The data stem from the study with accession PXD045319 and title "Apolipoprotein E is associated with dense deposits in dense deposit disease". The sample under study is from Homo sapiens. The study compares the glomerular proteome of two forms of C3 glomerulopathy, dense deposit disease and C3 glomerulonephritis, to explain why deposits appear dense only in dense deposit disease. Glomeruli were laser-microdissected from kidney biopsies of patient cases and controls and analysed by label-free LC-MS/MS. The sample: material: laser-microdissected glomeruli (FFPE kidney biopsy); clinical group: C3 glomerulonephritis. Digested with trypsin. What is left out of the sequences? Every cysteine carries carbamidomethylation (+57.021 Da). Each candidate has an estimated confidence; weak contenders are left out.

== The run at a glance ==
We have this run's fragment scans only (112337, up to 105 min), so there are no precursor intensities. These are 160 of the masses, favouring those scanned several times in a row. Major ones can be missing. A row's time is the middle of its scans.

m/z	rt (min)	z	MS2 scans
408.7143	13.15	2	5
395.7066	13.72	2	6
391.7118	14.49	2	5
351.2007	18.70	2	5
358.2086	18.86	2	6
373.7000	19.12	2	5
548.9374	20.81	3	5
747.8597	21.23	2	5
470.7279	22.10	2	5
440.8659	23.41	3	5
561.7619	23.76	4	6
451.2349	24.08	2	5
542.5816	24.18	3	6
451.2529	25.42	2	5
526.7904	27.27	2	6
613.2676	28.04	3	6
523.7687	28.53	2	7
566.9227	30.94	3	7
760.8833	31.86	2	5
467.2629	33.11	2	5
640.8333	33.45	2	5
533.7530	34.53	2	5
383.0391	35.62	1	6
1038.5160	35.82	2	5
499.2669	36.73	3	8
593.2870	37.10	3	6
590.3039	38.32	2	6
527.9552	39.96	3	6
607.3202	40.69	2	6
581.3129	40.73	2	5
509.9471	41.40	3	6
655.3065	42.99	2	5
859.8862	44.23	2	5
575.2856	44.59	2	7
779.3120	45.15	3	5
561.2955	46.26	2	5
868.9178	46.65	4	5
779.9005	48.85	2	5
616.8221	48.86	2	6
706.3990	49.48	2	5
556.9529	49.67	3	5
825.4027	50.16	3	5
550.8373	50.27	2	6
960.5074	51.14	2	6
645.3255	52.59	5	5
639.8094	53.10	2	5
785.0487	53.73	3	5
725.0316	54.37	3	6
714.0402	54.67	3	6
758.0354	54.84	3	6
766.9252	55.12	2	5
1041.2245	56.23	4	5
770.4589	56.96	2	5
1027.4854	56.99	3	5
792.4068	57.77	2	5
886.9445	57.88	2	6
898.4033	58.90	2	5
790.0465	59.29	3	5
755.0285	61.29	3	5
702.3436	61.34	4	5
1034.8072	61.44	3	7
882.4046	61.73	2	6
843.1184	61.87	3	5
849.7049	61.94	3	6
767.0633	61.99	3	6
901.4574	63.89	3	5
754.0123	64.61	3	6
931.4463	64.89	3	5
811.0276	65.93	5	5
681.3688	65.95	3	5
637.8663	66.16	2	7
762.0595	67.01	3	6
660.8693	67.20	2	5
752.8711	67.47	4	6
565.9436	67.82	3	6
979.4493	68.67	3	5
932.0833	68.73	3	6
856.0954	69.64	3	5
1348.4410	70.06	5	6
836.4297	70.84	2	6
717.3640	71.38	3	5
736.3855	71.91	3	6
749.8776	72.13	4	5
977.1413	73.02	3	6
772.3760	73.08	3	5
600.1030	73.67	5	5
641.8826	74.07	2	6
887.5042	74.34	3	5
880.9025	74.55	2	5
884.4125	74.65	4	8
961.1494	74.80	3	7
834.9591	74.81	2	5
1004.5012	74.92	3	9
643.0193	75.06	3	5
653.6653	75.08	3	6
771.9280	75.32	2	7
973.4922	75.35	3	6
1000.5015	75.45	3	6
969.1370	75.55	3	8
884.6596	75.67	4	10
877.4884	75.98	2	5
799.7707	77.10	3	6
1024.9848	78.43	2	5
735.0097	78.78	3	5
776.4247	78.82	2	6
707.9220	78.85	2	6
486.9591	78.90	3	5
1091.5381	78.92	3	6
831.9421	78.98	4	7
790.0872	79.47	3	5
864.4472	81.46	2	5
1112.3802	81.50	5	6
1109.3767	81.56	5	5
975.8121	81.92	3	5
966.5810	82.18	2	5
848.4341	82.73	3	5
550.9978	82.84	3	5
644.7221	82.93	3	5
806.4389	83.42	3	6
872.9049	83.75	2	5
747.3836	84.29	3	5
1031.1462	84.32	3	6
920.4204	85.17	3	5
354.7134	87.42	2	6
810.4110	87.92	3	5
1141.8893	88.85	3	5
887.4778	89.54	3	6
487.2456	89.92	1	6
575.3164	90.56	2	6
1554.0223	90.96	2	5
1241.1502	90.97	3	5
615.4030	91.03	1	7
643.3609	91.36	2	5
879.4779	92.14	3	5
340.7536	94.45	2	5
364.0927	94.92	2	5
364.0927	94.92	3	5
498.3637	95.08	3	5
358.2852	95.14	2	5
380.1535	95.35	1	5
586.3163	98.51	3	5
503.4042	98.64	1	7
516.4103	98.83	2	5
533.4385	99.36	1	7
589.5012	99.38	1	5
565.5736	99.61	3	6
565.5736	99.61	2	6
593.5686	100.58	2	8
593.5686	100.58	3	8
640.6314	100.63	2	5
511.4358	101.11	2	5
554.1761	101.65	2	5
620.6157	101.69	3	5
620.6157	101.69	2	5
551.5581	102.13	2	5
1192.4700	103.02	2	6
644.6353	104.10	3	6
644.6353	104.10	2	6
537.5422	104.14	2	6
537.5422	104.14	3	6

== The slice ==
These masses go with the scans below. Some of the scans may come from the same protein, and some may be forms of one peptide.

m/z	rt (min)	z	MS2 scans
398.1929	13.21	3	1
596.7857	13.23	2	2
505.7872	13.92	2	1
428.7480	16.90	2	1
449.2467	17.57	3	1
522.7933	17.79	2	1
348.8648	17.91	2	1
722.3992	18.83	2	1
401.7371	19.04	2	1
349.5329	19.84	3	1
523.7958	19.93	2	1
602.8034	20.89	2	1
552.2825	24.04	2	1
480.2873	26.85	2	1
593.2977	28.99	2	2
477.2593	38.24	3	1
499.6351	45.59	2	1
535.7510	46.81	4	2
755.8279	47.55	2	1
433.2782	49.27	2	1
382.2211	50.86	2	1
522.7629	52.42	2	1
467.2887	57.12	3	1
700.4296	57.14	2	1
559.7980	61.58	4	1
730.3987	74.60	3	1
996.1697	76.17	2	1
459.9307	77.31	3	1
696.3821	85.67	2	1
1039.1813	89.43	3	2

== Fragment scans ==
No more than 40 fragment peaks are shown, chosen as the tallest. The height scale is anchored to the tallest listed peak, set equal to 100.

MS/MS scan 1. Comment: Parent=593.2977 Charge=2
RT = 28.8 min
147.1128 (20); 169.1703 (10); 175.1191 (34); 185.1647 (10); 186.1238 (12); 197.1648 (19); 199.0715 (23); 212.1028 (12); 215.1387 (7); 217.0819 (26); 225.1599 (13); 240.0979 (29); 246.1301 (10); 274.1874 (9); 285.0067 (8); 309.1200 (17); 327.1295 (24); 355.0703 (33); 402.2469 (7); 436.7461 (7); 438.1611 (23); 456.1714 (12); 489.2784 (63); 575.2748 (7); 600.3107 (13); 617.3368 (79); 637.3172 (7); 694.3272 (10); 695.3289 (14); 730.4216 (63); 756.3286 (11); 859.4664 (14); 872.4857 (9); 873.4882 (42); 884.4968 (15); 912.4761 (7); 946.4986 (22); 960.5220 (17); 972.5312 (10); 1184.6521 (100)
Identified fragments:
- 175.1191: y(1) +R
- 274.1874: y(2) +V
- 402.2469: y(3) +Q
- 489.2784: y(4) +S
- 617.3368: y(5) +Q
- 730.4216: y(6) +L
- 859.4664: y(7) +E
- 946.4986: y(8) +S
- 240.0979: b(2) +(pyro)-QQ
- 327.1295: b(3) +S
- 456.1714: b(4) +E
- 600.3107: y(5)-NH3
- 309.1200: b(3)-H2O
- 438.1611: b(4)-H2O
- 212.1028: a(2)
- 199.0715: int SE-H2O
- 217.0819: int SE
First choice: (pyro)-QQSELQSQVR [confident, 99%]
From: LIM and SH3 domain protein 1 (LASP1, Q14847)

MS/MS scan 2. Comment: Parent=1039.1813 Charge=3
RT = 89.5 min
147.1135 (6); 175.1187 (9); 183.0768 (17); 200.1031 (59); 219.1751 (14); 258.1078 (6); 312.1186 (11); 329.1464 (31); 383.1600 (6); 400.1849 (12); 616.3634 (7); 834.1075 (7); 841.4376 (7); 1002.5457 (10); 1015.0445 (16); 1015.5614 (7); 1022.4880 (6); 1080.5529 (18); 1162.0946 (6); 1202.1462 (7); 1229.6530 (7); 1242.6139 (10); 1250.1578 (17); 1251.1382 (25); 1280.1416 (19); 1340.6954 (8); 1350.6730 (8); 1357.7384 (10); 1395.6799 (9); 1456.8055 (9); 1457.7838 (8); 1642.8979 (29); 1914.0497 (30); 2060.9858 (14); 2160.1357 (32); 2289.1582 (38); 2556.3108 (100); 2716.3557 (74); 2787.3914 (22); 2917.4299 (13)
Identified fragments:
- 147.1135: y(1) +K
- 616.3634: y(5)
- 1002.5457: y(8) +EK(me)D
- 1229.6530: y(10) +NL
- 1357.7384: y(11) +Q
- 1456.8055: y(12) +V
- 1642.8979: y(14) +SV
- 1914.0497: y(17) +SAL
- 1015.0445: y(18) 2+ +D
- 2160.1357: y(19) +M
- 1080.5529: y(19) 2+
- 2289.1582: y(20) +E
- 1250.1578: y(22) 2+ +PL
- 2556.3108: y(23) +G
- 2716.3557: y(24) +C
- 2787.3914: y(25) +A
- 200.1031: b(2) +AQ
- 329.1464: b(3) +E
- 400.1849: b(4) +A
- 1340.6954: y(11)-NH3
- 183.0768: b(2)-NH3
- 312.1186: b(3)-NH3
- 383.1600: b(4)-NH3
- 258.1078: int QE
First choice: AQEACGPLEMDSALSVVQNLEK(me)DLQEVK [leaning, 70%] or AQEACGPLEMDSALSVVQNLE(me)KDLQEVK [doubtful, 10%] or AQEACGPLEMDSALSVVQNLEKD(me)LQEVK [doubtful, 5%]
These differ only in where the modification sits.
From: Talin-1 (TLN1, Q9Y490)

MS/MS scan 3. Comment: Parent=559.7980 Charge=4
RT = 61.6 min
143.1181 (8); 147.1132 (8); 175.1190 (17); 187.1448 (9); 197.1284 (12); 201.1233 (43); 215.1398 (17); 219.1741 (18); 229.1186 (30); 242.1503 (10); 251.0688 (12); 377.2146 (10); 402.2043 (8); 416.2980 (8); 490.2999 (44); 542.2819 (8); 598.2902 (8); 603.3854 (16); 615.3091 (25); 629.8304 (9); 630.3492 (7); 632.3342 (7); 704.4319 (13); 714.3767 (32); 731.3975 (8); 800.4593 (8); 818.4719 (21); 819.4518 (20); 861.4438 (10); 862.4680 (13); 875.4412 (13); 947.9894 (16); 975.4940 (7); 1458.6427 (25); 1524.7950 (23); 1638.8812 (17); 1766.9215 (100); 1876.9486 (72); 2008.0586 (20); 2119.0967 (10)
Identified fragments:
- 175.1190: y(1) +R
- 1524.7950: y(12)
- 819.4518: y(13) 2+ +L
- 1766.9215: y(14) +E
- 947.9894: y(15) 2+ +Q
- 632.3342: y(15) 3+
- 2008.0586: y(16) +L
- 229.1186: b(2) +VE
- 875.4412: y(14)-NH3 2+
- 1876.9486: y(15)-H2O
- 2119.0967: y(17)-H2O
- 201.1233: a(2)
- 242.1503: int LQ
First choice: VELQELNDRFANYIEKVR [fairly confident, 90%]
From: Desmin (DES, P17661)
Apparently also in the isolation window: KGTDVNVFNTILTTR, charge 3, m/z 560.31; its peaks: y(3) 377.2146, y(4) 490.2999, y(5) 603.3854, b(6) 615.3091, y(6) 704.4319, b(7) 714.3767, y(7) 818.4719, b(8) 861.4438, b(9) 975.4940

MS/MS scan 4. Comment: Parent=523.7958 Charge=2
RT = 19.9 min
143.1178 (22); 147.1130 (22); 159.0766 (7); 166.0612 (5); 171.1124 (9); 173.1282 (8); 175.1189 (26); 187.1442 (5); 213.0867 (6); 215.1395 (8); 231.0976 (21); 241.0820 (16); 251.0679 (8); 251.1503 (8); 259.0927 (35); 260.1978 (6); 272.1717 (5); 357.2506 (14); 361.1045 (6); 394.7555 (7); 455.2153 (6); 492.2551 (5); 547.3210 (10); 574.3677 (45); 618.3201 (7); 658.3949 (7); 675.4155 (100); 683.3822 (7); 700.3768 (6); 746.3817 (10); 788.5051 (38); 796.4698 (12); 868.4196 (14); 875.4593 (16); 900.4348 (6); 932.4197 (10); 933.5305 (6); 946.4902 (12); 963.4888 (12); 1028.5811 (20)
Identified fragments:
- 147.1130: y(1) +K
- 574.3677: y(5)
- 675.4155: y(6) +T
- 788.5051: y(7) +I
- 394.7555: y(7) 2+
- 259.0927: b(2) +EE
- 658.3949: y(6)-NH3
- 241.0820: b(2)-H2O
- 455.2153: b(4)-H2O
- 231.0976: a(2)
- 159.0766: int TG
- 187.1442: int IT-CO
- 215.1395: int IT
First choice: EEITGTLRK [confident, 99%]
From: Talin-1 (TLN1, Q9Y490)

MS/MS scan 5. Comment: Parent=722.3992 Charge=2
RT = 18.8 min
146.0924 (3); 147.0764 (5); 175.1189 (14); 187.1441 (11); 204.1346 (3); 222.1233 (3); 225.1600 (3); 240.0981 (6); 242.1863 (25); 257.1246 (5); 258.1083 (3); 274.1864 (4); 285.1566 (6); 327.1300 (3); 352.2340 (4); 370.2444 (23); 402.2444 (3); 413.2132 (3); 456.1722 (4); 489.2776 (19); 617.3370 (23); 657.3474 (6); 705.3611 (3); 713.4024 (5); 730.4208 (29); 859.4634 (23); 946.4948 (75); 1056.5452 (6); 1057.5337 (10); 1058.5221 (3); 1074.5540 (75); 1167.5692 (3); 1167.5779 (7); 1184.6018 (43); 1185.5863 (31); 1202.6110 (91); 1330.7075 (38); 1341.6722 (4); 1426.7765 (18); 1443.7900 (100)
Against scan 1, the neutral mass is about 258.20 Da heavier. The peaks in common include scan 1's y(1), y(2), y(3), y(4), y(5), y(6), y(7) and y(8).
Identified fragments:
- 175.1189: y(1) +R
- 274.1864: y(2) +V
- 402.2444: y(3) +Q
- 489.2776: y(4) +S
- 617.3370: y(5) +Q
- 730.4208: y(6) +L
- 859.4634: y(7) +E
- 946.4948: y(8) +S
- 1074.5540: y(9) +Q
- 1202.6110: y(10) +Q
- 1330.7075: y(11) +K
- 242.1863: b(2) +LK
- 370.2444: b(3) +Q
- 1056.5452: y(9)-H2O
- 1057.5337: y(9)-NH3
- 1184.6018: y(10)-H2O
- 1185.5863: y(10)-NH3
- 657.3474: y(11)-NH3 2+
- 225.1600: b(2)-NH3
- 352.2340: b(3)-H2O
- 1443.7900: precursor
- 257.1246: int QQ
First choice: LKQQSELQSQVR [confident, 99%]
From: LIM and SH3 domain protein 1 (LASP1, Q14847)

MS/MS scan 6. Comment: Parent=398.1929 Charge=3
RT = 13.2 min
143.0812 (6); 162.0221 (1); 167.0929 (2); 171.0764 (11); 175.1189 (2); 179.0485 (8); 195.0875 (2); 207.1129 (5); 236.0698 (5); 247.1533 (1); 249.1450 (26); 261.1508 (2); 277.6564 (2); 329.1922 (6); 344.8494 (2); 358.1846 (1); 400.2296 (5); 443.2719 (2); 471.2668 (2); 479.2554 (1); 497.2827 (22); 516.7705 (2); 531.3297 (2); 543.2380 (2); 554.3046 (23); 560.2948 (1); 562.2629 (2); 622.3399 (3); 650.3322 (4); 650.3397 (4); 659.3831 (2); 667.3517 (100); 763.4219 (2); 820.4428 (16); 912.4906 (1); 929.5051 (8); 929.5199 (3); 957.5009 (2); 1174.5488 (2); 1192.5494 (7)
Identified fragments:
- 179.0485: y(1) +C
- 236.0698: y(2) +G
- 543.2380: y(5) +LGH
- 261.1508: b(4) 2+
- 650.3397: b(5) +E
- 763.4219: b(6) +L
- 820.4428: b(7) +G
- 957.5009: b(8) +H
- 479.2554: b(8) 2+
- 622.3399: a(5)
- 929.5051: a(8)
First choice: HRVQELGHGC [fairly confident, 90%]
From: Talin-1 (TLN1, Q9Y490)

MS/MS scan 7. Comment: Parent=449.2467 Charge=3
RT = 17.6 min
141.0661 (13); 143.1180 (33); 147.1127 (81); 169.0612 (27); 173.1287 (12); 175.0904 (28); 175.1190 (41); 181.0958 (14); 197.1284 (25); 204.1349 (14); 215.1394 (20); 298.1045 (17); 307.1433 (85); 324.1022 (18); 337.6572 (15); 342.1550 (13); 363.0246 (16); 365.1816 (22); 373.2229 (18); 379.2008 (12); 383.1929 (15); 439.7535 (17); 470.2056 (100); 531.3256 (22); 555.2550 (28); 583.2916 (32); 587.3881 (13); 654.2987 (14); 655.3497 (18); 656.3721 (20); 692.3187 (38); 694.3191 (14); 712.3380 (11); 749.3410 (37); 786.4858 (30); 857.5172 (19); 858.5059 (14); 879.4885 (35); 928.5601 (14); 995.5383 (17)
Identified fragments:
- 147.1127: y(1) +K
- 587.3881: y(5)
- 786.4858: y(7) +AQ
- 857.5172: y(8) +A
- 928.5601: y(9) +A
- 175.0904: a(2)
First choice: MATNAAAQNAIK(me)K [doubtful, 35%]
From: Talin-1 (TLN1, Q9Y490), if the peptide is right

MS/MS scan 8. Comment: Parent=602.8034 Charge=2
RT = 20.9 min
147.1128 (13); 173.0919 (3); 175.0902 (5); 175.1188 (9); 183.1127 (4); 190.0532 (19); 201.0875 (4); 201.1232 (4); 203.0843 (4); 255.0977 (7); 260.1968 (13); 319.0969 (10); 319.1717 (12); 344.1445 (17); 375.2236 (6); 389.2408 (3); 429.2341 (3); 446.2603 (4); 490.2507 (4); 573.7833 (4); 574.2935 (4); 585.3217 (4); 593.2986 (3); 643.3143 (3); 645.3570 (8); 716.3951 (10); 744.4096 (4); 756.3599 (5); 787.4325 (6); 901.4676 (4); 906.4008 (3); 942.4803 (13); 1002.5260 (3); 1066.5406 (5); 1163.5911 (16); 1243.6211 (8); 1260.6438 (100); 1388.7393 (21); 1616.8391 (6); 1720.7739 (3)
Identified fragments:
- 147.1128: y(1) +K
- 260.1968: y(2) +I
- 446.2603: y(4) +N(deam)A
- 645.3570: y(6) +AQ
- 716.3951: y(7) +A
- 787.4325: y(8) +A
- 901.4676: y(9) +N
- 1002.5260: y(10) +T
- 203.0843: b(2) +MA
- 429.2341: y(4)-NH3
- 175.0902: a(2)
First choice: MATNAAAQN(deam)AIK [fairly confident, 90%]
From: Talin-1 (TLN1, Q9Y490)

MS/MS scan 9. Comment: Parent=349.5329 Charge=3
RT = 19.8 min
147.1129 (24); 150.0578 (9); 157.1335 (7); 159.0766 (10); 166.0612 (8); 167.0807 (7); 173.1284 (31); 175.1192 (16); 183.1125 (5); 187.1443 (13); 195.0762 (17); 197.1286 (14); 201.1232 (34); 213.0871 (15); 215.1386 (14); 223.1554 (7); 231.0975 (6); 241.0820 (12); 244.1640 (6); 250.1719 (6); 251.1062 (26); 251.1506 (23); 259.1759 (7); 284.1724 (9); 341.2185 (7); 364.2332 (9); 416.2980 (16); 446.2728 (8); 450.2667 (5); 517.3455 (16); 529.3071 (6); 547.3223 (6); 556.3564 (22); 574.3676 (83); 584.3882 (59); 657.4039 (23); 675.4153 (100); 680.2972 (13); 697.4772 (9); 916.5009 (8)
Same neutral mass as scan 4, in a different charge state and at about the same time. Recurring here: that scan's y(1), y(5) and y(6).
Identified fragments:
- 147.1129: y(1) +K
- 416.2980: y(3) +LR
- 517.3455: y(4) +T
- 259.1759: y(4) 2+
- 574.3676: y(5) +G
- 675.4153: y(6) +T
- 250.1719: y(4)-H2O 2+
- 556.3564: y(5)-H2O
- 657.4039: y(6)-H2O
- 450.2667: y(8)-H2O 2+
- 241.0820: b(2)-H2O
- 231.0975: a(2)
- 159.0766: int TG
- 187.1443: int IT-CO
- 197.1286: int IT-H2O
- 215.1386: int IT
First choice: EEITGTLRK [confident, 99%]
From: Talin-1 (TLN1, Q9Y490)

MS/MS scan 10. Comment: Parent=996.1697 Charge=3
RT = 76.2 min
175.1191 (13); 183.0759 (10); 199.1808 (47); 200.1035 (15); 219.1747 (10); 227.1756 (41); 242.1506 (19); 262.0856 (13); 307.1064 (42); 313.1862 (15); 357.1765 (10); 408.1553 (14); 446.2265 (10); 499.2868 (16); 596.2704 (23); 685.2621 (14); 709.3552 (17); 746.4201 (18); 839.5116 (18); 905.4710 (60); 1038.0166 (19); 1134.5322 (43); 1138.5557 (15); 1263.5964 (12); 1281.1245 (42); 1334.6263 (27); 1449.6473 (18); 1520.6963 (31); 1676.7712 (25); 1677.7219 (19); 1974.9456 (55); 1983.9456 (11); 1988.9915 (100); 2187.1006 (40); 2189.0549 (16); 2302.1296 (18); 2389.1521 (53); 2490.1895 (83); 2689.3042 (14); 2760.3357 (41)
Identified fragments:
- 746.4201: y(6)
- 1134.5322: y(10)
- 1263.5964: y(11) +E
- 1334.6263: y(12) +A
- 1449.6473: y(13) +D
- 1520.6963: y(14) +A
- 1676.7712: y(15) +K(fo)
- 1974.9456: y(18) +NAI
- 2187.1006: y(20) +LV
- 2302.1296: y(21) +D
- 2389.1521: y(22) +S
- 2490.1895: y(23) +T
- 1281.1245: y(24) 2+ +A
- 2689.3042: y(25) +Q
- 2760.3357: y(26) +A
- 227.1756: b(2) +IL
- 199.1808: a(2)
- 200.1035: int AQ
- 313.1862: int LAQ
- 357.1765: int LEN
First choice: ILAQATSDLVNAIK(fo)ADAEGESDLENSRK [fairly confident, 90%]
From: Talin-1 (TLN1, Q9Y490)

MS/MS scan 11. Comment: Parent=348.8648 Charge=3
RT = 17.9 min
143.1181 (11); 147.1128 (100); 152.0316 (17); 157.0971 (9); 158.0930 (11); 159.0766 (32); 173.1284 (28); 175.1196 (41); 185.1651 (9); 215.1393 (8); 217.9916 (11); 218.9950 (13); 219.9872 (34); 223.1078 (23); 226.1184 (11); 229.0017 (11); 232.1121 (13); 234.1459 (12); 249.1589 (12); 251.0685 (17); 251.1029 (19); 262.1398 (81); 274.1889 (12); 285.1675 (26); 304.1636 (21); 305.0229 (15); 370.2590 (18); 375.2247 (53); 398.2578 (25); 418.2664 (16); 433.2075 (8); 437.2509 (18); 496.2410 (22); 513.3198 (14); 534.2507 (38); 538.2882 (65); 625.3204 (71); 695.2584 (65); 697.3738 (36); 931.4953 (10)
Identified fragments:
- 175.1196: y(1) +R
- 304.1636: y(2) +E
- 433.2075: y(3) +E
- 534.2507: y(4) +T
- 285.1675: b(2) +RQ
- 398.2578: b(3) +L
- 158.0930: y(1)-NH3
- 370.2590: a(3)
First choice: RQLITEER [confident, 99%]
From: Dipeptidyl peptidase 4 (DPP4, P27487)

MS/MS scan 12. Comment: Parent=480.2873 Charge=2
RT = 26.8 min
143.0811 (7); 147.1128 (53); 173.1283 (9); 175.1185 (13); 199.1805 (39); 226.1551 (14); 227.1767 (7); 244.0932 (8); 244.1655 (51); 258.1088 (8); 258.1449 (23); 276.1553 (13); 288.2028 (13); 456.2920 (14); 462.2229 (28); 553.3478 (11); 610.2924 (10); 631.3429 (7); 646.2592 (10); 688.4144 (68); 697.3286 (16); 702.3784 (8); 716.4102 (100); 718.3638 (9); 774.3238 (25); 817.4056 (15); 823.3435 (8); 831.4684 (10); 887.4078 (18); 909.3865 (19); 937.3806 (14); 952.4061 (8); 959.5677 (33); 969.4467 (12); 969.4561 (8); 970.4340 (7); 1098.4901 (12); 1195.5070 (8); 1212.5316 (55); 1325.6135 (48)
Identified fragments:
- 147.1128: y(1) +K
- 244.1655: y(2) +P
- 456.2920: b(4)
- 553.3478: b(5) +P
- 716.4102: b(6) +Y
- 226.1551: y(2)-H2O
- 173.1283: a(2)
- 688.4144: a(6)
- 959.5677: precursor
First choice: TVRVPYPK [confident, 99%]
From: Dipeptidyl peptidase 4 (DPP4, P27487)
Apparently also in the isolation window: ILNEMRDQYEK, charge 3, m/z 480.24; its peaks: b(2) 227.1767, y(2) 276.1553, y(7) 969.4467, y(8) 1098.4901, y(9) 1212.5316, y(10) 1325.6135

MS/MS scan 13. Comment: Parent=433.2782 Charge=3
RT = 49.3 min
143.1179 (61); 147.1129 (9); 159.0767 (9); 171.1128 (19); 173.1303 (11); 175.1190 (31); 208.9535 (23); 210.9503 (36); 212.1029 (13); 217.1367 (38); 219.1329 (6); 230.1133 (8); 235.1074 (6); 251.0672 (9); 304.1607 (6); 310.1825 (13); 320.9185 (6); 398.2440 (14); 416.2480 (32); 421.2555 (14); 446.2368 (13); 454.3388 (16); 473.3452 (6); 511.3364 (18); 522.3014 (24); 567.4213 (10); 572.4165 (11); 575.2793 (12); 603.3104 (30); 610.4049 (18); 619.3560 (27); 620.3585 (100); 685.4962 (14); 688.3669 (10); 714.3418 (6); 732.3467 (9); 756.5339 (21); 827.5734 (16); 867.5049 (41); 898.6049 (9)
Identified fragments:
- 147.1129: y(1) +K
- 473.3452: y(4) +LK(me)A
- 572.4165: y(5) +V
- 685.4962: y(6) +L
- 756.5339: y(7) +A
- 827.5734: y(8) +A
- 898.6049: y(9) +A
- 171.1128: b(2) +AV
- 143.1179: a(2)
- 212.1029: int ASA-H2O
- 230.1133: int ASA
First choice: AVASAAAALVLK(me)AK [leaning, 75%] or AVASAAAALVLKAK(me) [doubtful, 10%]
These differ only in where the modification sits.
From: Talin-1 (TLN1, Q9Y490)

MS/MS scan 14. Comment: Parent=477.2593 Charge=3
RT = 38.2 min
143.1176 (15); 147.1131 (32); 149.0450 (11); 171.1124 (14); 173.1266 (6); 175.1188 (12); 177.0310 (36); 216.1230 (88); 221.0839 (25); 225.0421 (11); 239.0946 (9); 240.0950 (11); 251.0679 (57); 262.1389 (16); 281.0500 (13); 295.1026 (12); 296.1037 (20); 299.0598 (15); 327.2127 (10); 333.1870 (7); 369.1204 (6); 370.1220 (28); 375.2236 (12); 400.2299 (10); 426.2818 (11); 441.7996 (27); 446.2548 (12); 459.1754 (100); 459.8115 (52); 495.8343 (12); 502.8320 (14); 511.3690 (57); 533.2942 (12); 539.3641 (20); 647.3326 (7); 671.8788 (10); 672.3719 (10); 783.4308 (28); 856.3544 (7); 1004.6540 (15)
Identified fragments:
- 147.1131: y(1) +K
- 262.1389: y(2) +D
- 375.2236: y(3) +L
- 446.2548: y(4) +A
- 533.2942: y(5) +S
- 647.3326: y(6) +N
- 171.1124: b(2) +GL
- 327.2127: b(3) +R
- 426.2818: b(4) +V
- 539.3641: b(5) +L
- 783.4308: b(7) +ED
- 143.1176: a(2)
- 511.3690: a(5)
First choice: GLRVLEDNSALDK [confident, 99%]
From: Dipeptidyl peptidase 4 (DPP4, P27487)

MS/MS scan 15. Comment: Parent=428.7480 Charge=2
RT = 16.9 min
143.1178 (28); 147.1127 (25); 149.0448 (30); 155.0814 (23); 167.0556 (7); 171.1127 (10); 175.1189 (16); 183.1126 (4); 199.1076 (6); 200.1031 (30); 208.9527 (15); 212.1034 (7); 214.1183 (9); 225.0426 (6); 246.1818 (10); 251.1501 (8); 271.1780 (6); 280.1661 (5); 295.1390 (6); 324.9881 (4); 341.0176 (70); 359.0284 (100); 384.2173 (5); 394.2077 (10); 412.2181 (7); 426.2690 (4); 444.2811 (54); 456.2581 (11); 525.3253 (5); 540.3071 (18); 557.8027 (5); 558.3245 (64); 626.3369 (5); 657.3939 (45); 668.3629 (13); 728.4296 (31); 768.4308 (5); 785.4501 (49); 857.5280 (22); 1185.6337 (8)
Identified fragments:
- 147.1127: y(1) +K
- 246.1818: y(2) +V
- 444.2811: y(4) +PT
- 558.3245: y(5) +N
- 657.3939: y(6) +V
- 728.4296: y(7) +A
- 785.4501: y(8) +G
- 200.1031: b(3) +AGA
- 426.2690: y(4)-H2O
- 768.4308: y(8)-NH3
- 143.1178: int AV-CO
- 171.1127: int AV
- 199.1076: int PT
- 212.1034: int NP
- 214.1183: int VN
- 412.2181: int VNPT
First choice: AGAVNPTVK [confident, 99%]
From: Dipeptidyl peptidase 4 (DPP4, P27487)

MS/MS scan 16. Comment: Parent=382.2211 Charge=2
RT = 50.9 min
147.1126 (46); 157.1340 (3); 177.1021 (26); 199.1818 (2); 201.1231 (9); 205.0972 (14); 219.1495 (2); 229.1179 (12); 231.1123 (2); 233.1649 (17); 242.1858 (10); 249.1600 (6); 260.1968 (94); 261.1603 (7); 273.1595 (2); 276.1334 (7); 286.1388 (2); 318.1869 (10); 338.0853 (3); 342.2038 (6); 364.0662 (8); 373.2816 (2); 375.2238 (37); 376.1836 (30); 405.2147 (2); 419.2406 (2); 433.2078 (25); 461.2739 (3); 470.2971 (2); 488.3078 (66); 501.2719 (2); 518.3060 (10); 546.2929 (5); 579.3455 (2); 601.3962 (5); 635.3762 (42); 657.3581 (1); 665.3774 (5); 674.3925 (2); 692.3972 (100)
Identified fragments:
- 147.1126: y(1) +K
- 260.1968: y(2) +L
- 375.2238: y(3) +D
- 488.3078: y(4) +L
- 635.3762: y(5) +F
- 692.3972: y(6) +G
- 276.1334: b(3) +AGF
- 242.1858: y(2)-H2O
- 470.2971: y(4)-H2O
- 674.3925: y(6)-H2O
- 177.1021: int GF-CO
- 201.1231: int LD-CO
- 205.0972: int GF
- 229.1179: int LD
- 233.1649: int FL-CO
- 261.1603: int FL
- 342.2038: int LDL
- 376.1836: int FLD
- 433.2078: int GFLD
First choice: AGFLDLK [confident, 99%]
From: Talin-1 (TLN1, Q9Y490)

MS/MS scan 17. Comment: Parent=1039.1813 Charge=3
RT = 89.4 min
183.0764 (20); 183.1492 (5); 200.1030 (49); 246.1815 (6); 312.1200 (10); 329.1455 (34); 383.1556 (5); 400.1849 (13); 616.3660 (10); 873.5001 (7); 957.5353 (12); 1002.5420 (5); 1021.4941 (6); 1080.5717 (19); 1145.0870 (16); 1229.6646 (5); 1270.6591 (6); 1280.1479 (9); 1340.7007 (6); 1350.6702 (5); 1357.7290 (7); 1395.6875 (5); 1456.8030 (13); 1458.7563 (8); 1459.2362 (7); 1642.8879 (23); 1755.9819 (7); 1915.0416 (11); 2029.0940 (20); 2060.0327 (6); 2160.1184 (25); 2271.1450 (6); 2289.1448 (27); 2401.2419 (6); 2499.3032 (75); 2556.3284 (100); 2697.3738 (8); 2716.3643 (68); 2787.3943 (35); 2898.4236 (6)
Identified fragments:
- 246.1815: y(2) +VK
- 616.3660: y(5) +LQE
- 873.5001: y(7) +K(me)D
- 1002.5420: y(8) +E
- 1229.6646: y(10) +NL
- 1357.7290: y(11) +Q
- 1456.8030: y(12) +V
- 1642.8879: y(14) +SV
- 1755.9819: y(15) +L
- 957.5353: y(17) 2+ +SA
- 2029.0940: y(18) +D
- 2160.1184: y(19) +M
- 1080.5717: y(19) 2+
- 2289.1448: y(20) +E
- 1145.0870: y(20) 2+
- 2499.3032: y(22) +PL
- 2556.3284: y(23) +G
- 2716.3643: y(24) +C
- 2787.3943: y(25) +A
- 200.1030: b(2) +AQ
- 329.1455: b(3) +E
- 400.1849: b(4) +A
- 1340.7007: y(11)-NH3
- 2271.1450: y(20)-H2O
- 2898.4236: y(26)-H2O
- 183.0764: b(2)-NH3
- 312.1200: b(3)-NH3
- 383.1556: b(4)-NH3
First choice: AQEACGPLEMDSALSVVQNLEK(me)DLQEVK [leaning, 80%] or AQEACGPLEMDSALSVVQNLEKD(me)LQEVK [doubtful, 10%]
These differ only in where the modification sits.
From: Talin-1 (TLN1, Q9Y490)

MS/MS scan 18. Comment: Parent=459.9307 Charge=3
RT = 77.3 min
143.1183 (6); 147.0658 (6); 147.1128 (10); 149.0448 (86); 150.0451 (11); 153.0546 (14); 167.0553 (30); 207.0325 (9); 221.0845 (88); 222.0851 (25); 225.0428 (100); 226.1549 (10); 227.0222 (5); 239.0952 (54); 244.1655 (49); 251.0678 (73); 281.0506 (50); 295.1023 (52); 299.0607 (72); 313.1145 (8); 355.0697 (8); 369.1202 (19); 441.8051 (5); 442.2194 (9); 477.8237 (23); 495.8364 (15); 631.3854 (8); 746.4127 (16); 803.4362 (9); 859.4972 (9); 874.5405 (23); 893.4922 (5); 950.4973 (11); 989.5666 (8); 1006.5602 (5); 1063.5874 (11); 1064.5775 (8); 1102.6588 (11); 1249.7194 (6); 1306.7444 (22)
Identified fragments:
- 147.1128: y(1) +K
- 244.1655: y(2) +P
- 874.5405: y(7)
- 989.5666: y(8) +D
- 1102.6588: y(9) +L
- 1249.7194: y(10) +F
- 1306.7444: y(11) +G
- 226.1549: y(2)-H2O
First choice: AGFLDLK(me)DFLPK [doubtful, 35%]
From: Talin-1 (TLN1, Q9Y490), if the peptide is right

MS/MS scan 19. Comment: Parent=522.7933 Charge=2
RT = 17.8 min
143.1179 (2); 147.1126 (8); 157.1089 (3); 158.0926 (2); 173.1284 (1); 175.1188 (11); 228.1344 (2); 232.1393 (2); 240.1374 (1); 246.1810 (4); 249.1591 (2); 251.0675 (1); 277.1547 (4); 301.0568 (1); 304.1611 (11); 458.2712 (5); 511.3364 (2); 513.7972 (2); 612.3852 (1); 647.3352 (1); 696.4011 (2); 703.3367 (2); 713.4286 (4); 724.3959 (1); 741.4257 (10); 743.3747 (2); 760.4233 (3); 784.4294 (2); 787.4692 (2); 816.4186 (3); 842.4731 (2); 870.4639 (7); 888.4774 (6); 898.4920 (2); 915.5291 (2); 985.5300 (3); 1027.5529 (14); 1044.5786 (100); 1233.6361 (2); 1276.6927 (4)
Identified fragments:
- 175.1188: y(1) +R
- 304.1611: y(2) +E
- 647.3352: y(5) +ITE
- 760.4233: y(6) +L
- 888.4774: y(7) +Q
- 511.3364: b(4)
- 612.3852: b(5) +T
- 741.4257: b(6) +E
- 870.4639: b(7) +E
- 157.1089: y(1)-H2O
- 158.0926: y(1)-NH3
- 724.3959: b(6)-NH3
- 713.4286: a(6)
- 842.4731: a(7)
- 1044.5786: precursor
First choice: RQLITEER [confident, 99%]
From: Dipeptidyl peptidase 4 (DPP4, P27487)

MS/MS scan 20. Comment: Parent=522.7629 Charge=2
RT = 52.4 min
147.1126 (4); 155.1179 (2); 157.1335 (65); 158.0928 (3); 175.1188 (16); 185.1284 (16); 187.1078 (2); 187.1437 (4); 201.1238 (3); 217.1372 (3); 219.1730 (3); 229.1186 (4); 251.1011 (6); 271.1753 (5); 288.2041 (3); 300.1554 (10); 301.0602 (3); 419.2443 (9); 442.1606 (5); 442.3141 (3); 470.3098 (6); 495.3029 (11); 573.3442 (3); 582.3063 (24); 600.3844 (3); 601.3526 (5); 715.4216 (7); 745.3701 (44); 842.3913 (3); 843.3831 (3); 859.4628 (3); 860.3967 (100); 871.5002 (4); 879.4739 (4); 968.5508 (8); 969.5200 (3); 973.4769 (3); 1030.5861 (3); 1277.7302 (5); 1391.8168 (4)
Identified fragments:
- 175.1188: y(1) +R
- 288.2041: y(2) +L
- 419.2443: y(3) +M
- 582.3063: y(4) +Y
- 745.3701: y(5) +Y
- 860.3967: y(6) +D
- 973.4769: y(7) +L
- 185.1284: b(2) +AL
- 300.1554: b(3) +D
- 158.0928: y(1)-NH3
- 271.1753: y(2)-NH3
- 842.3913: y(6)-H2O
- 157.1335: a(2)
- 201.1238: int LD-CO
- 229.1186: int LD
- 442.1606: int DYY
First choice: ALDYYMLR [confident, 99%]
From: Talin-1 (TLN1, Q9Y490)

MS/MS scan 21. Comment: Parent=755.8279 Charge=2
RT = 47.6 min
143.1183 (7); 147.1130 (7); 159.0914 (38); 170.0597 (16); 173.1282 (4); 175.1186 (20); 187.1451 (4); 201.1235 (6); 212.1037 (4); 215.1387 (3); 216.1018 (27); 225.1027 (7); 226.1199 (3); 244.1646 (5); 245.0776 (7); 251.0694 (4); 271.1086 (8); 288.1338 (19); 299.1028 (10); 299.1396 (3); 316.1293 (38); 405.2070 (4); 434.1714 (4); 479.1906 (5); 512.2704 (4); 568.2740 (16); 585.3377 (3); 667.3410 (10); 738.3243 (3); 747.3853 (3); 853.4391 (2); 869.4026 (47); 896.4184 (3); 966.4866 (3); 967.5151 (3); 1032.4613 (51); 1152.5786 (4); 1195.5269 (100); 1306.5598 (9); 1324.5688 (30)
Identified fragments:
- 175.1186: y(1) +R
- 405.2070: y(3) +TE
- 568.2740: y(4) +Y
- 667.3410: y(5) +V
- 869.4026: y(7) +DS
- 1032.4613: y(8) +Y
- 1195.5269: y(9) +Y
- 1324.5688: y(10) +E
- 316.1293: b(2) +WE
- 479.1906: b(3) +Y
- 1306.5598: y(10)-H2O
- 288.1338: a(2)
- 159.0914: imm(W)
First choice: WEYYDSVYTER [confident, 99%]
From: Dipeptidyl peptidase 4 (DPP4, P27487)

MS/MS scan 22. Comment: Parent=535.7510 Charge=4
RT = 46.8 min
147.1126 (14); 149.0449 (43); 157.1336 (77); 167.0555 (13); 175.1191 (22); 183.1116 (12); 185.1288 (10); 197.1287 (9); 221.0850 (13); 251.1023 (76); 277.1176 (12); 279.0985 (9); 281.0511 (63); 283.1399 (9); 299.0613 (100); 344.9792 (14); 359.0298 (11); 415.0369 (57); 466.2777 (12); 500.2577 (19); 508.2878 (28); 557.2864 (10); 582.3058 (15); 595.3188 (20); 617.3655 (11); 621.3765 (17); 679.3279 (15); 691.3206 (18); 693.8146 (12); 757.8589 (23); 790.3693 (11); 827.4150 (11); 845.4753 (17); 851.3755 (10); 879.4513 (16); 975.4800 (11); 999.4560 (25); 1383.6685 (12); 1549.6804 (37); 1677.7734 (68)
Against scan 20, this peptide measures about 1095.46 Da heavier. The peaks in common include scan 20's b(2). Shifted by that mass: scan 20's y(2) to 1383.6685 (y(11) here), y(4) to 1677.7734 (y(13) here).
Identified fragments:
- 147.1126: y(1) +K
- 466.2777: y(3) +YR
- 595.3188: y(4) +E
- 827.4150: y(6) +TM
- 999.4560: y(8) +GD
- 1383.6685: y(11) +LRN(deam)
- 757.8589: y(12) 2+ +M
- 1677.7734: y(13) +Y
- 185.1288: b(2) +AL
- 157.1336: a(2)
First choice: ALDYYMLRN(deam)GDTMEYRK [fairly confident, 95%]
From: Talin-1 (TLN1, Q9Y490)

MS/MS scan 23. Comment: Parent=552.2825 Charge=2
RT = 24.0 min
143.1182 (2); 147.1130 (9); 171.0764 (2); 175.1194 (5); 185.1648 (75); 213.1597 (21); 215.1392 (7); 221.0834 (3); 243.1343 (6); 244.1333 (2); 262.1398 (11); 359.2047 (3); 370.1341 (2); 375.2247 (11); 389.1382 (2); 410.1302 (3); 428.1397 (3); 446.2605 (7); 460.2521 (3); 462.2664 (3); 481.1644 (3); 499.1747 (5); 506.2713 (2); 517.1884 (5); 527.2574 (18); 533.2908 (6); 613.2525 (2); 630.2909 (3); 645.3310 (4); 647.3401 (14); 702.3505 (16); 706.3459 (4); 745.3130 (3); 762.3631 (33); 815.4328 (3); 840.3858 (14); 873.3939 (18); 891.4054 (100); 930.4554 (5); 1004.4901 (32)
Compared with scan 14, this peptide measures about 326.21 Da lighter. Shared peaks include that scan's y(1), y(2), y(3), y(4), y(5) and y(6). Moved by the same mass: that scan's b(5) to 213.1597 (b(2) here).
Identified fragments:
- 147.1130: y(1) +K
- 262.1398: y(2) +D
- 375.2247: y(3) +L
- 446.2605: y(4) +A
- 533.2908: y(5) +S
- 647.3401: y(6) +N
- 762.3631: y(7) +D
- 891.4054: y(8) +E
- 1004.4901: y(9) +L
- 213.1597: b(2) +VL
- 873.3939: y(8)-H2O
- 185.1648: a(2)
- 215.1392: int LE-CO
- 243.1343: int LE
First choice: VLEDNSALDK [confident, 99%]
From: Dipeptidyl peptidase 4 (DPP4, P27487)

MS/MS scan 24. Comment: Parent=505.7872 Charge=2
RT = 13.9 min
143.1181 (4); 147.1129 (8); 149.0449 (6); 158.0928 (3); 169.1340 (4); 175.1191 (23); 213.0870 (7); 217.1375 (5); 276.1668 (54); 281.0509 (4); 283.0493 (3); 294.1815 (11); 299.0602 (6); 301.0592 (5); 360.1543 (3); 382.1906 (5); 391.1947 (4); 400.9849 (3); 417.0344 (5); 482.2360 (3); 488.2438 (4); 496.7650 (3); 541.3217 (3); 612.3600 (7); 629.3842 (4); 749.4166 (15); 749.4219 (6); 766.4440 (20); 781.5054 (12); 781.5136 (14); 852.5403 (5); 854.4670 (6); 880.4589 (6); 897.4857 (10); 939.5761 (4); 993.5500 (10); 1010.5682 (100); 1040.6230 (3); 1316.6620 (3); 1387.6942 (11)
Identified fragments:
- 175.1191: y(1) +R
- 629.3842: y(5)
- 766.4440: y(6) +H
- 897.4857: y(7) +M
- 382.1906: b(3) +IMH
- 158.0928: y(1)-NH3
- 541.3217: y(4)-NH3
- 612.3600: y(5)-NH3
- 749.4166: y(6)-NH3
- 880.4589: y(7)-NH3
- 217.1375: a(2)
- 1010.5682: precursor
First choice: IMHAINRR [confident, 99%]
From: Dipeptidyl peptidase 4 (DPP4, P27487)

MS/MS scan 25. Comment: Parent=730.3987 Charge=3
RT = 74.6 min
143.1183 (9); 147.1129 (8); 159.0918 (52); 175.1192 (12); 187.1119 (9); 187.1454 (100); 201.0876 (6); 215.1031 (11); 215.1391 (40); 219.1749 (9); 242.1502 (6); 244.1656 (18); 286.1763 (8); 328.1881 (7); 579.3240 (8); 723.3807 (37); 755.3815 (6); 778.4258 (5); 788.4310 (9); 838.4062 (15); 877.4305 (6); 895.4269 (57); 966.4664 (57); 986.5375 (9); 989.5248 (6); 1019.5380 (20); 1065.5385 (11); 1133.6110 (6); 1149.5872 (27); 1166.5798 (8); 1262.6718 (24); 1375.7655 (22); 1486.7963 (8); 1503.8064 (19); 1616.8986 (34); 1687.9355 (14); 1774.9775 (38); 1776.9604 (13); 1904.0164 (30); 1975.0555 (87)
Identified fragments:
- 147.1129: y(1) +K
- 244.1656: y(2) +P
- 986.5375: y(10)
- 1149.5872: y(11) +Y
- 1262.6718: y(12) +L
- 1503.8064: y(14) +QL
- 1616.8986: y(15) +L
- 1687.9355: y(16) +A
- 1904.0164: y(18) +ES
- 1975.0555: y(19) +A
- 215.1391: b(2) +TL
- 286.1763: b(3) +A
- 1774.9775: b(17)
- 1486.7963: y(14)-NH3
- 187.1454: a(2)
- 201.0876: int AE
- 242.1502: int LQ
First choice: TLAESALQLLYTAK(me)EAGGNPK [leaning, 70%] or TLAESALQLLYTAKE(me)AGGNPK [doubtful, 10%]
These differ only in where the modification sits.
From: Talin-1 (TLN1, Q9Y490), if the peptide is right

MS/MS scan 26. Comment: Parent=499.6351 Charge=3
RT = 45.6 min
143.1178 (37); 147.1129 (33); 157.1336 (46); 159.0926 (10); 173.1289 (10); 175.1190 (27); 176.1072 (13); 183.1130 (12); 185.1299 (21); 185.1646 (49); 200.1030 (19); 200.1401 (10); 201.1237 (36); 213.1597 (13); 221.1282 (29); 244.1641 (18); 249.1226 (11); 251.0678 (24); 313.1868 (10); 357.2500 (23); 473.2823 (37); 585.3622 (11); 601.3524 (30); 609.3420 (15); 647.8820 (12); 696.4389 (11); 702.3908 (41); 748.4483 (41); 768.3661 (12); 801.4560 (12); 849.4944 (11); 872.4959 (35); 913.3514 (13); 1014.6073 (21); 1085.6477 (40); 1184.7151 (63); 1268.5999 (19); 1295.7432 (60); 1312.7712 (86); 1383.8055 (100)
Identified fragments:
- 175.1190: y(1) +R
- 473.2823: y(4) +ALN
- 702.3908: y(6) +TQ
- 801.4560: y(7) +V
- 872.4959: y(8) +A
- 1014.6073: y(9) +K(me)
- 1085.6477: y(10) +A
- 1184.7151: y(11) +V
- 1312.7712: y(12) +Q
- 1383.8055: y(13) +A
- 185.1299: b(2) +LA
- 313.1868: b(3) +Q
- 696.4389: b(7)
- 1295.7432: y(12)-NH3
- 647.8820: y(12)-H2O 2+
- 157.1336: a(2)
- 173.1289: int VT-CO
- 183.1130: int VT-H2O
- 200.1030: int AQ
- 201.1237: int VT
First choice: LAQVAK(me)AVTQALNR [fairly confident, 90%]
From: Talin-1 (TLN1, Q9Y490)

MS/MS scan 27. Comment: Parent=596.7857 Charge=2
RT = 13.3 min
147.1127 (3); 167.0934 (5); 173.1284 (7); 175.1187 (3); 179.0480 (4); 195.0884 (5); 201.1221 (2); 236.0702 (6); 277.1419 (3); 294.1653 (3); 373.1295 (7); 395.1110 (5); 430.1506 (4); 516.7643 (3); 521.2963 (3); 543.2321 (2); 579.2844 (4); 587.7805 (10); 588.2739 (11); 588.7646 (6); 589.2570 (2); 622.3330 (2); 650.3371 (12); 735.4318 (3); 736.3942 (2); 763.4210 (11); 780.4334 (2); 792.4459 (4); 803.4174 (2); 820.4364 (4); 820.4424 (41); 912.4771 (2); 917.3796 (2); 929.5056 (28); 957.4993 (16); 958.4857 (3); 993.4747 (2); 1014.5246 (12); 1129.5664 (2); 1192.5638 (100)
The same neutral mass as scan 6, at another charge and at about the same time. Recurring here: scan 6's b(5), b(6), b(7), b(8), y(1), y(2) and y(5).
Identified fragments:
- 179.0480: y(1) +C
- 236.0702: y(2) +G
- 373.1295: y(3) +H
- 430.1506: y(4) +G
- 543.2321: y(5) +L
- 294.1653: b(2) +HR
- 521.2963: b(4) +VQ
- 650.3371: b(5) +E
- 763.4210: b(6) +L
- 820.4424: b(7) +G
- 957.4993: b(8) +H
- 1014.5246: b(9) +G
- 277.1419: b(2)-NH3
- 803.4174: b(7)-NH3
- 792.4459: a(7)
- 929.5056: a(8)
- 587.7805: precursor-H2O 2+
- 588.2739: precursor-NH3 2+
- 1192.5638: precursor
- 167.0934: int GH-CO
- 195.0884: int GH
First choice: HRVQELGHGC [confident, 99%]
From: Talin-1 (TLN1, Q9Y490)

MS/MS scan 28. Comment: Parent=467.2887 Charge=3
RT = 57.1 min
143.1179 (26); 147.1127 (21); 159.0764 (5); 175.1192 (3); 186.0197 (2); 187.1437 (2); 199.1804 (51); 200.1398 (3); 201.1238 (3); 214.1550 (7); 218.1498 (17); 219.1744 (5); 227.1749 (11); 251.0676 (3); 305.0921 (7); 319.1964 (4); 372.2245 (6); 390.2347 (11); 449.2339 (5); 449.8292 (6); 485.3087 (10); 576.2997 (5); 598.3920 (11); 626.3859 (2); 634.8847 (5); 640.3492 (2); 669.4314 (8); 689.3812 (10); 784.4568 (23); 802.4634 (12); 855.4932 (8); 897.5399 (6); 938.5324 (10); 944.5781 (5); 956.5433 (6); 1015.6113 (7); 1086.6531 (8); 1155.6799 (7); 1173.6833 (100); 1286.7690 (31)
Identified fragments:
- 147.1127: y(1) +K
- 218.1498: y(2) +A
- 319.1964: y(3) +T
- 390.2347: y(4) +A
- 576.2997: y(6) +AD
- 689.3812: y(7) +L
- 802.4634: y(8) +I
- 944.5781: y(9) +K(me)
- 1015.6113: y(10) +A
- 1086.6531: y(11) +A
- 1173.6833: y(12) +S
- 1286.7690: y(13) +L
- 227.1749: b(2) +LL
- 598.3920: b(6)
- 200.1398: y(2)-H2O
- 201.1238: y(2)-NH3
- 372.2245: y(4)-H2O
- 784.4568: y(8)-H2O
- 1155.6799: y(12)-H2O
- 634.8847: y(13)-H2O 2+
- 199.1804: a(2)
- 159.0764: int SA
- 214.1550: int AK(me)
First choice: LLSAAK(me)ILADATAK [fairly confident, 90%]
From: Talin-1 (TLN1, Q9Y490)

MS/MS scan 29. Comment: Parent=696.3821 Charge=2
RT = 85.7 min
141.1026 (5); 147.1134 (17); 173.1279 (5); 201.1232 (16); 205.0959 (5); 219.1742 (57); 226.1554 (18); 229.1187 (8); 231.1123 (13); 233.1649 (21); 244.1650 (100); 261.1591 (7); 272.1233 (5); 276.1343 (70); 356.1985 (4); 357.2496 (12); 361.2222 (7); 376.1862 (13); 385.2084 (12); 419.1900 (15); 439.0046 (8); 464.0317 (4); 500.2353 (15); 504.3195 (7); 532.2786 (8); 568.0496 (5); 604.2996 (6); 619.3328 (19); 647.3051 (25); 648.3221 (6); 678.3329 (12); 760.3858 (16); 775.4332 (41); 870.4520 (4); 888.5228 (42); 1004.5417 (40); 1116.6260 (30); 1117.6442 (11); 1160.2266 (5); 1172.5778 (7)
Compared with scan 16, the neutral mass is about 628.32 Da heavier. Recurring here: that scan's b(3) and y(1). Moved by the same mass: scan 16's y(2) to 888.5228 (y(7) here), y(4) to 1116.6260 (y(9) here).
Identified fragments:
- 147.1134: y(1) +K
- 244.1650: y(2) +P
- 357.2496: y(3) +L
- 504.3195: y(4) +F
- 619.3328: y(5) +D
- 775.4332: y(6) +K(fo)
- 888.5228: y(7) +L
- 1116.6260: y(9) +LD
- 276.1343: b(3) +AGF
- 226.1554: y(2)-H2O
- 870.4520: b(8)-H2O
- 201.1232: int LD-CO
- 205.0959: int GF
- 229.1187: int LD
- 233.1649: int FL-CO
- 261.1591: int FL
- 272.1233: int K(fo)D
- 376.1862: int FLD
- 385.2084: int DLK(fo)
- 419.1900: int K(fo)DF
- 500.2353: int DLK(fo)D
- 532.2786: int LK(fo)DF
First choice: AGFLDLK(fo)DFLPK [fairly confident, 90%]
From: Talin-1 (TLN1, Q9Y490)

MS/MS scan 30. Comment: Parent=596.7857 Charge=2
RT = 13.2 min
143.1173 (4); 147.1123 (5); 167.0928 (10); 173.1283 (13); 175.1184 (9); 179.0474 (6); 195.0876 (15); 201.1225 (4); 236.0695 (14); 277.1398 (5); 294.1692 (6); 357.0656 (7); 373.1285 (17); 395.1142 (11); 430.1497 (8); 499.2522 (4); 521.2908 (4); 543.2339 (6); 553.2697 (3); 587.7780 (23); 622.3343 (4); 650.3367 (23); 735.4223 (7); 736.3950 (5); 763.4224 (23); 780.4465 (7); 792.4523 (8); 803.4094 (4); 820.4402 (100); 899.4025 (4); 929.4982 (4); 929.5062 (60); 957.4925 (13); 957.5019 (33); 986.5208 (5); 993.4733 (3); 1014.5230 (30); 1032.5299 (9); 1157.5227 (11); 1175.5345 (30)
The same precursor as scan 27 and at about the same time. The peaks in common include scan 27's b(7), b(8), b(9), y(1), y(2), y(3), y(4) and y(5).
Identified fragments:
- 179.0474: y(1) +C
- 236.0695: y(2) +G
- 373.1285: y(3) +H
- 430.1497: y(4) +G
- 543.2339: y(5) +L
- 899.4025: y(8) +VQE
- 294.1692: b(2) +HR
- 521.2908: b(4) +VQ
- 650.3367: b(5) +E
- 763.4224: b(6) +L
- 820.4402: b(7) +G
- 957.5019: b(8) +H
- 1014.5230: b(9) +G
- 277.1398: b(2)-NH3
- 803.4094: b(7)-NH3
- 499.2522: b(9)-NH3 2+
- 735.4223: a(6)
- 792.4523: a(7)
- 929.5062: a(8)
- 986.5208: a(9)
- 587.7780: precursor-H2O 2+
- 167.0928: int GH-CO
- 195.0876: int GH
First choice: HRVQELGHGC [confident, 99%]
From: Talin-1 (TLN1, Q9Y490)

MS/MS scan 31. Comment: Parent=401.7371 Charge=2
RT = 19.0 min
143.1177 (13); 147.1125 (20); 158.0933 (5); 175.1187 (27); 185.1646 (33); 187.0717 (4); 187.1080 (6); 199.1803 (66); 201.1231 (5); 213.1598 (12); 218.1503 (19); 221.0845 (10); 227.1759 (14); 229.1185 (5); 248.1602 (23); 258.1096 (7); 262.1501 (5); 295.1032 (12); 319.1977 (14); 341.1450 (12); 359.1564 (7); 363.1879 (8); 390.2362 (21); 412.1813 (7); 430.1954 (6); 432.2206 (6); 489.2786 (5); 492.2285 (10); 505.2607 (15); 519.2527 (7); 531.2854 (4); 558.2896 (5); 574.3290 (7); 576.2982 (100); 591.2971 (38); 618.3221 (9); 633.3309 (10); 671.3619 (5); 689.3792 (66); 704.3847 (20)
Against scan 28, the neutral mass is about 597.38 Da lighter. The peaks in common include that scan's b(2), y(1), y(2), y(3), y(4), y(6) and y(7).
Identified fragments:
- 147.1125: y(1) +K
- 218.1503: y(2) +A
- 319.1977: y(3) +T
- 390.2362: y(4) +A
- 505.2607: y(5) +D
- 576.2982: y(6) +A
- 689.3792: y(7) +L
- 227.1759: b(2) +IL
- 201.1231: y(2)-NH3
- 187.1080: y(4)-NH3 2+
- 558.2896: y(6)-H2O
- 199.1803: a(2)
- 187.0717: int AD
- 258.1096: int ADA
- 359.1564: int ADAT
First choice: ILADATAK [confident, 99%]
From: Talin-1 (TLN1, Q9Y490)

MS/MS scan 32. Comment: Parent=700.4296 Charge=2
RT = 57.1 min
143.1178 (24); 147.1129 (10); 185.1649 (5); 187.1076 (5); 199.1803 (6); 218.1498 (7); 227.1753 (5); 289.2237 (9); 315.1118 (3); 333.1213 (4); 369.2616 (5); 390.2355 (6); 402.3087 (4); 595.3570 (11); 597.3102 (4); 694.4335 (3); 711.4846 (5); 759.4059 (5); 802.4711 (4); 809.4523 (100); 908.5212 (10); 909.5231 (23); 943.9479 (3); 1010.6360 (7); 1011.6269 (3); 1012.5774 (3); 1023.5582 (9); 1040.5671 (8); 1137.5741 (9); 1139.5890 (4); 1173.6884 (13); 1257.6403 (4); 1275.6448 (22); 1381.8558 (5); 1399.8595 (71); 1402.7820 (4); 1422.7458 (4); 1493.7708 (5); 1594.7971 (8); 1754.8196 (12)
Identified fragments:
- 147.1129: y(1) +K
- 218.1498: y(2) +A
- 390.2355: y(4) +AT
- 802.4711: y(8)
- 1173.6884: y(12)
- 227.1753: b(2) +LL
- 711.4846: b(7)
- 1010.6360: b(10) +LAD
- 199.1803: a(2)
- 1399.8595: precursor
First choice: LLSAAK(me)ILADATAK [doubtful, 35%]
From: Talin-1 (TLN1, Q9Y490), if the peptide is right

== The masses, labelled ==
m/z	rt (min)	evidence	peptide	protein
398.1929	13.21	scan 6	HRVQELGHGC	TLN1
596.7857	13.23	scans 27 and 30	HRVQELGHGC	TLN1
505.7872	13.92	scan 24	IMHAINRR	DPP4
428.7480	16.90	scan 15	AGAVNPTVK	DPP4
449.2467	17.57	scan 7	MATNAAAQNAIK(me)K (only a guess)	TLN1, if the peptide is right
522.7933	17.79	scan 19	RQLITEER	DPP4
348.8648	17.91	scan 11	RQLITEER	DPP4
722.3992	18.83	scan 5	LKQQSELQSQVR	LASP1
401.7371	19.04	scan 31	ILADATAK	TLN1
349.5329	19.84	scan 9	EEITGTLRK	TLN1
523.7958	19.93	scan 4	EEITGTLRK	TLN1
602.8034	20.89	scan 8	MATNAAAQN(deam)AIK	TLN1
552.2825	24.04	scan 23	VLEDNSALDK	DPP4
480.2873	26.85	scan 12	TVRVPYPK	DPP4
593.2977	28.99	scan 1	(pyro)-QQSELQSQVR	LASP1
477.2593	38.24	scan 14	GLRVLEDNSALDK	DPP4
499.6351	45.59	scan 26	LAQVAK(me)AVTQALNR	TLN1
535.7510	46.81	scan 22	ALDYYMLRN(deam)GDTMEYRK	TLN1
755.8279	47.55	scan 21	WEYYDSVYTER	DPP4
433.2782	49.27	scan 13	AVASAAAALVLK(me)AK (site uncertain)	TLN1
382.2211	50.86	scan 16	AGFLDLK	TLN1
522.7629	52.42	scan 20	ALDYYMLR	TLN1
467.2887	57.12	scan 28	LLSAAK(me)ILADATAK	TLN1
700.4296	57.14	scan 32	LLSAAK(me)ILADATAK (only a guess)	TLN1, if the peptide is right
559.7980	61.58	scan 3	VELQELNDRFANYIEKVR	DES
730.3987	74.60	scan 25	TLAESALQLLYTAK(me)EAGGNPK (uncertain)	TLN1, if the peptide is right
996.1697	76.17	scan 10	ILAQATSDLVNAIK(fo)ADAEGESDLENSRK	TLN1
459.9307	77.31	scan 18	AGFLDLK(me)DFLPK (only a guess)	TLN1, if the peptide is right
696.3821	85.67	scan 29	AGFLDLK(fo)DFLPK	TLN1
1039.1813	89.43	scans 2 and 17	AQEACGPLEMDSALSVVQNLEK(me)DLQEVK (site uncertain)	TLN1

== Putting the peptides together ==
- Scans 1 and 5: 2 peptides of LIM and SH3 domain protein 1 (LASP1, Q14847). These scans cover residues 74-85 of its 261 residues.
- Scans 2, 4, 6, 8, 9, 10, 13, 16, 17, 20, 22, 26, 27, 28, 29, 30 and 31: 13 peptides of Talin-1 (TLN1, Q9Y490). These scans cover residues 67-83, 139-147, 257-268, 674-687, 828-869, 899-910, 1041-1068, 1185-1198 and 1918-1927 of its 2541 residues. Scans 7, 18, 25 and 32 may belong here too.
- Scans 11, 12, 14, 15, 19, 21, 23 and 24: 7 peptides of Dipeptidyl peptidase 4 (DPP4, P27487). These scans cover residues 140-147, 251-267, 490-502, 590-597 and 659-669 of its 766 residues.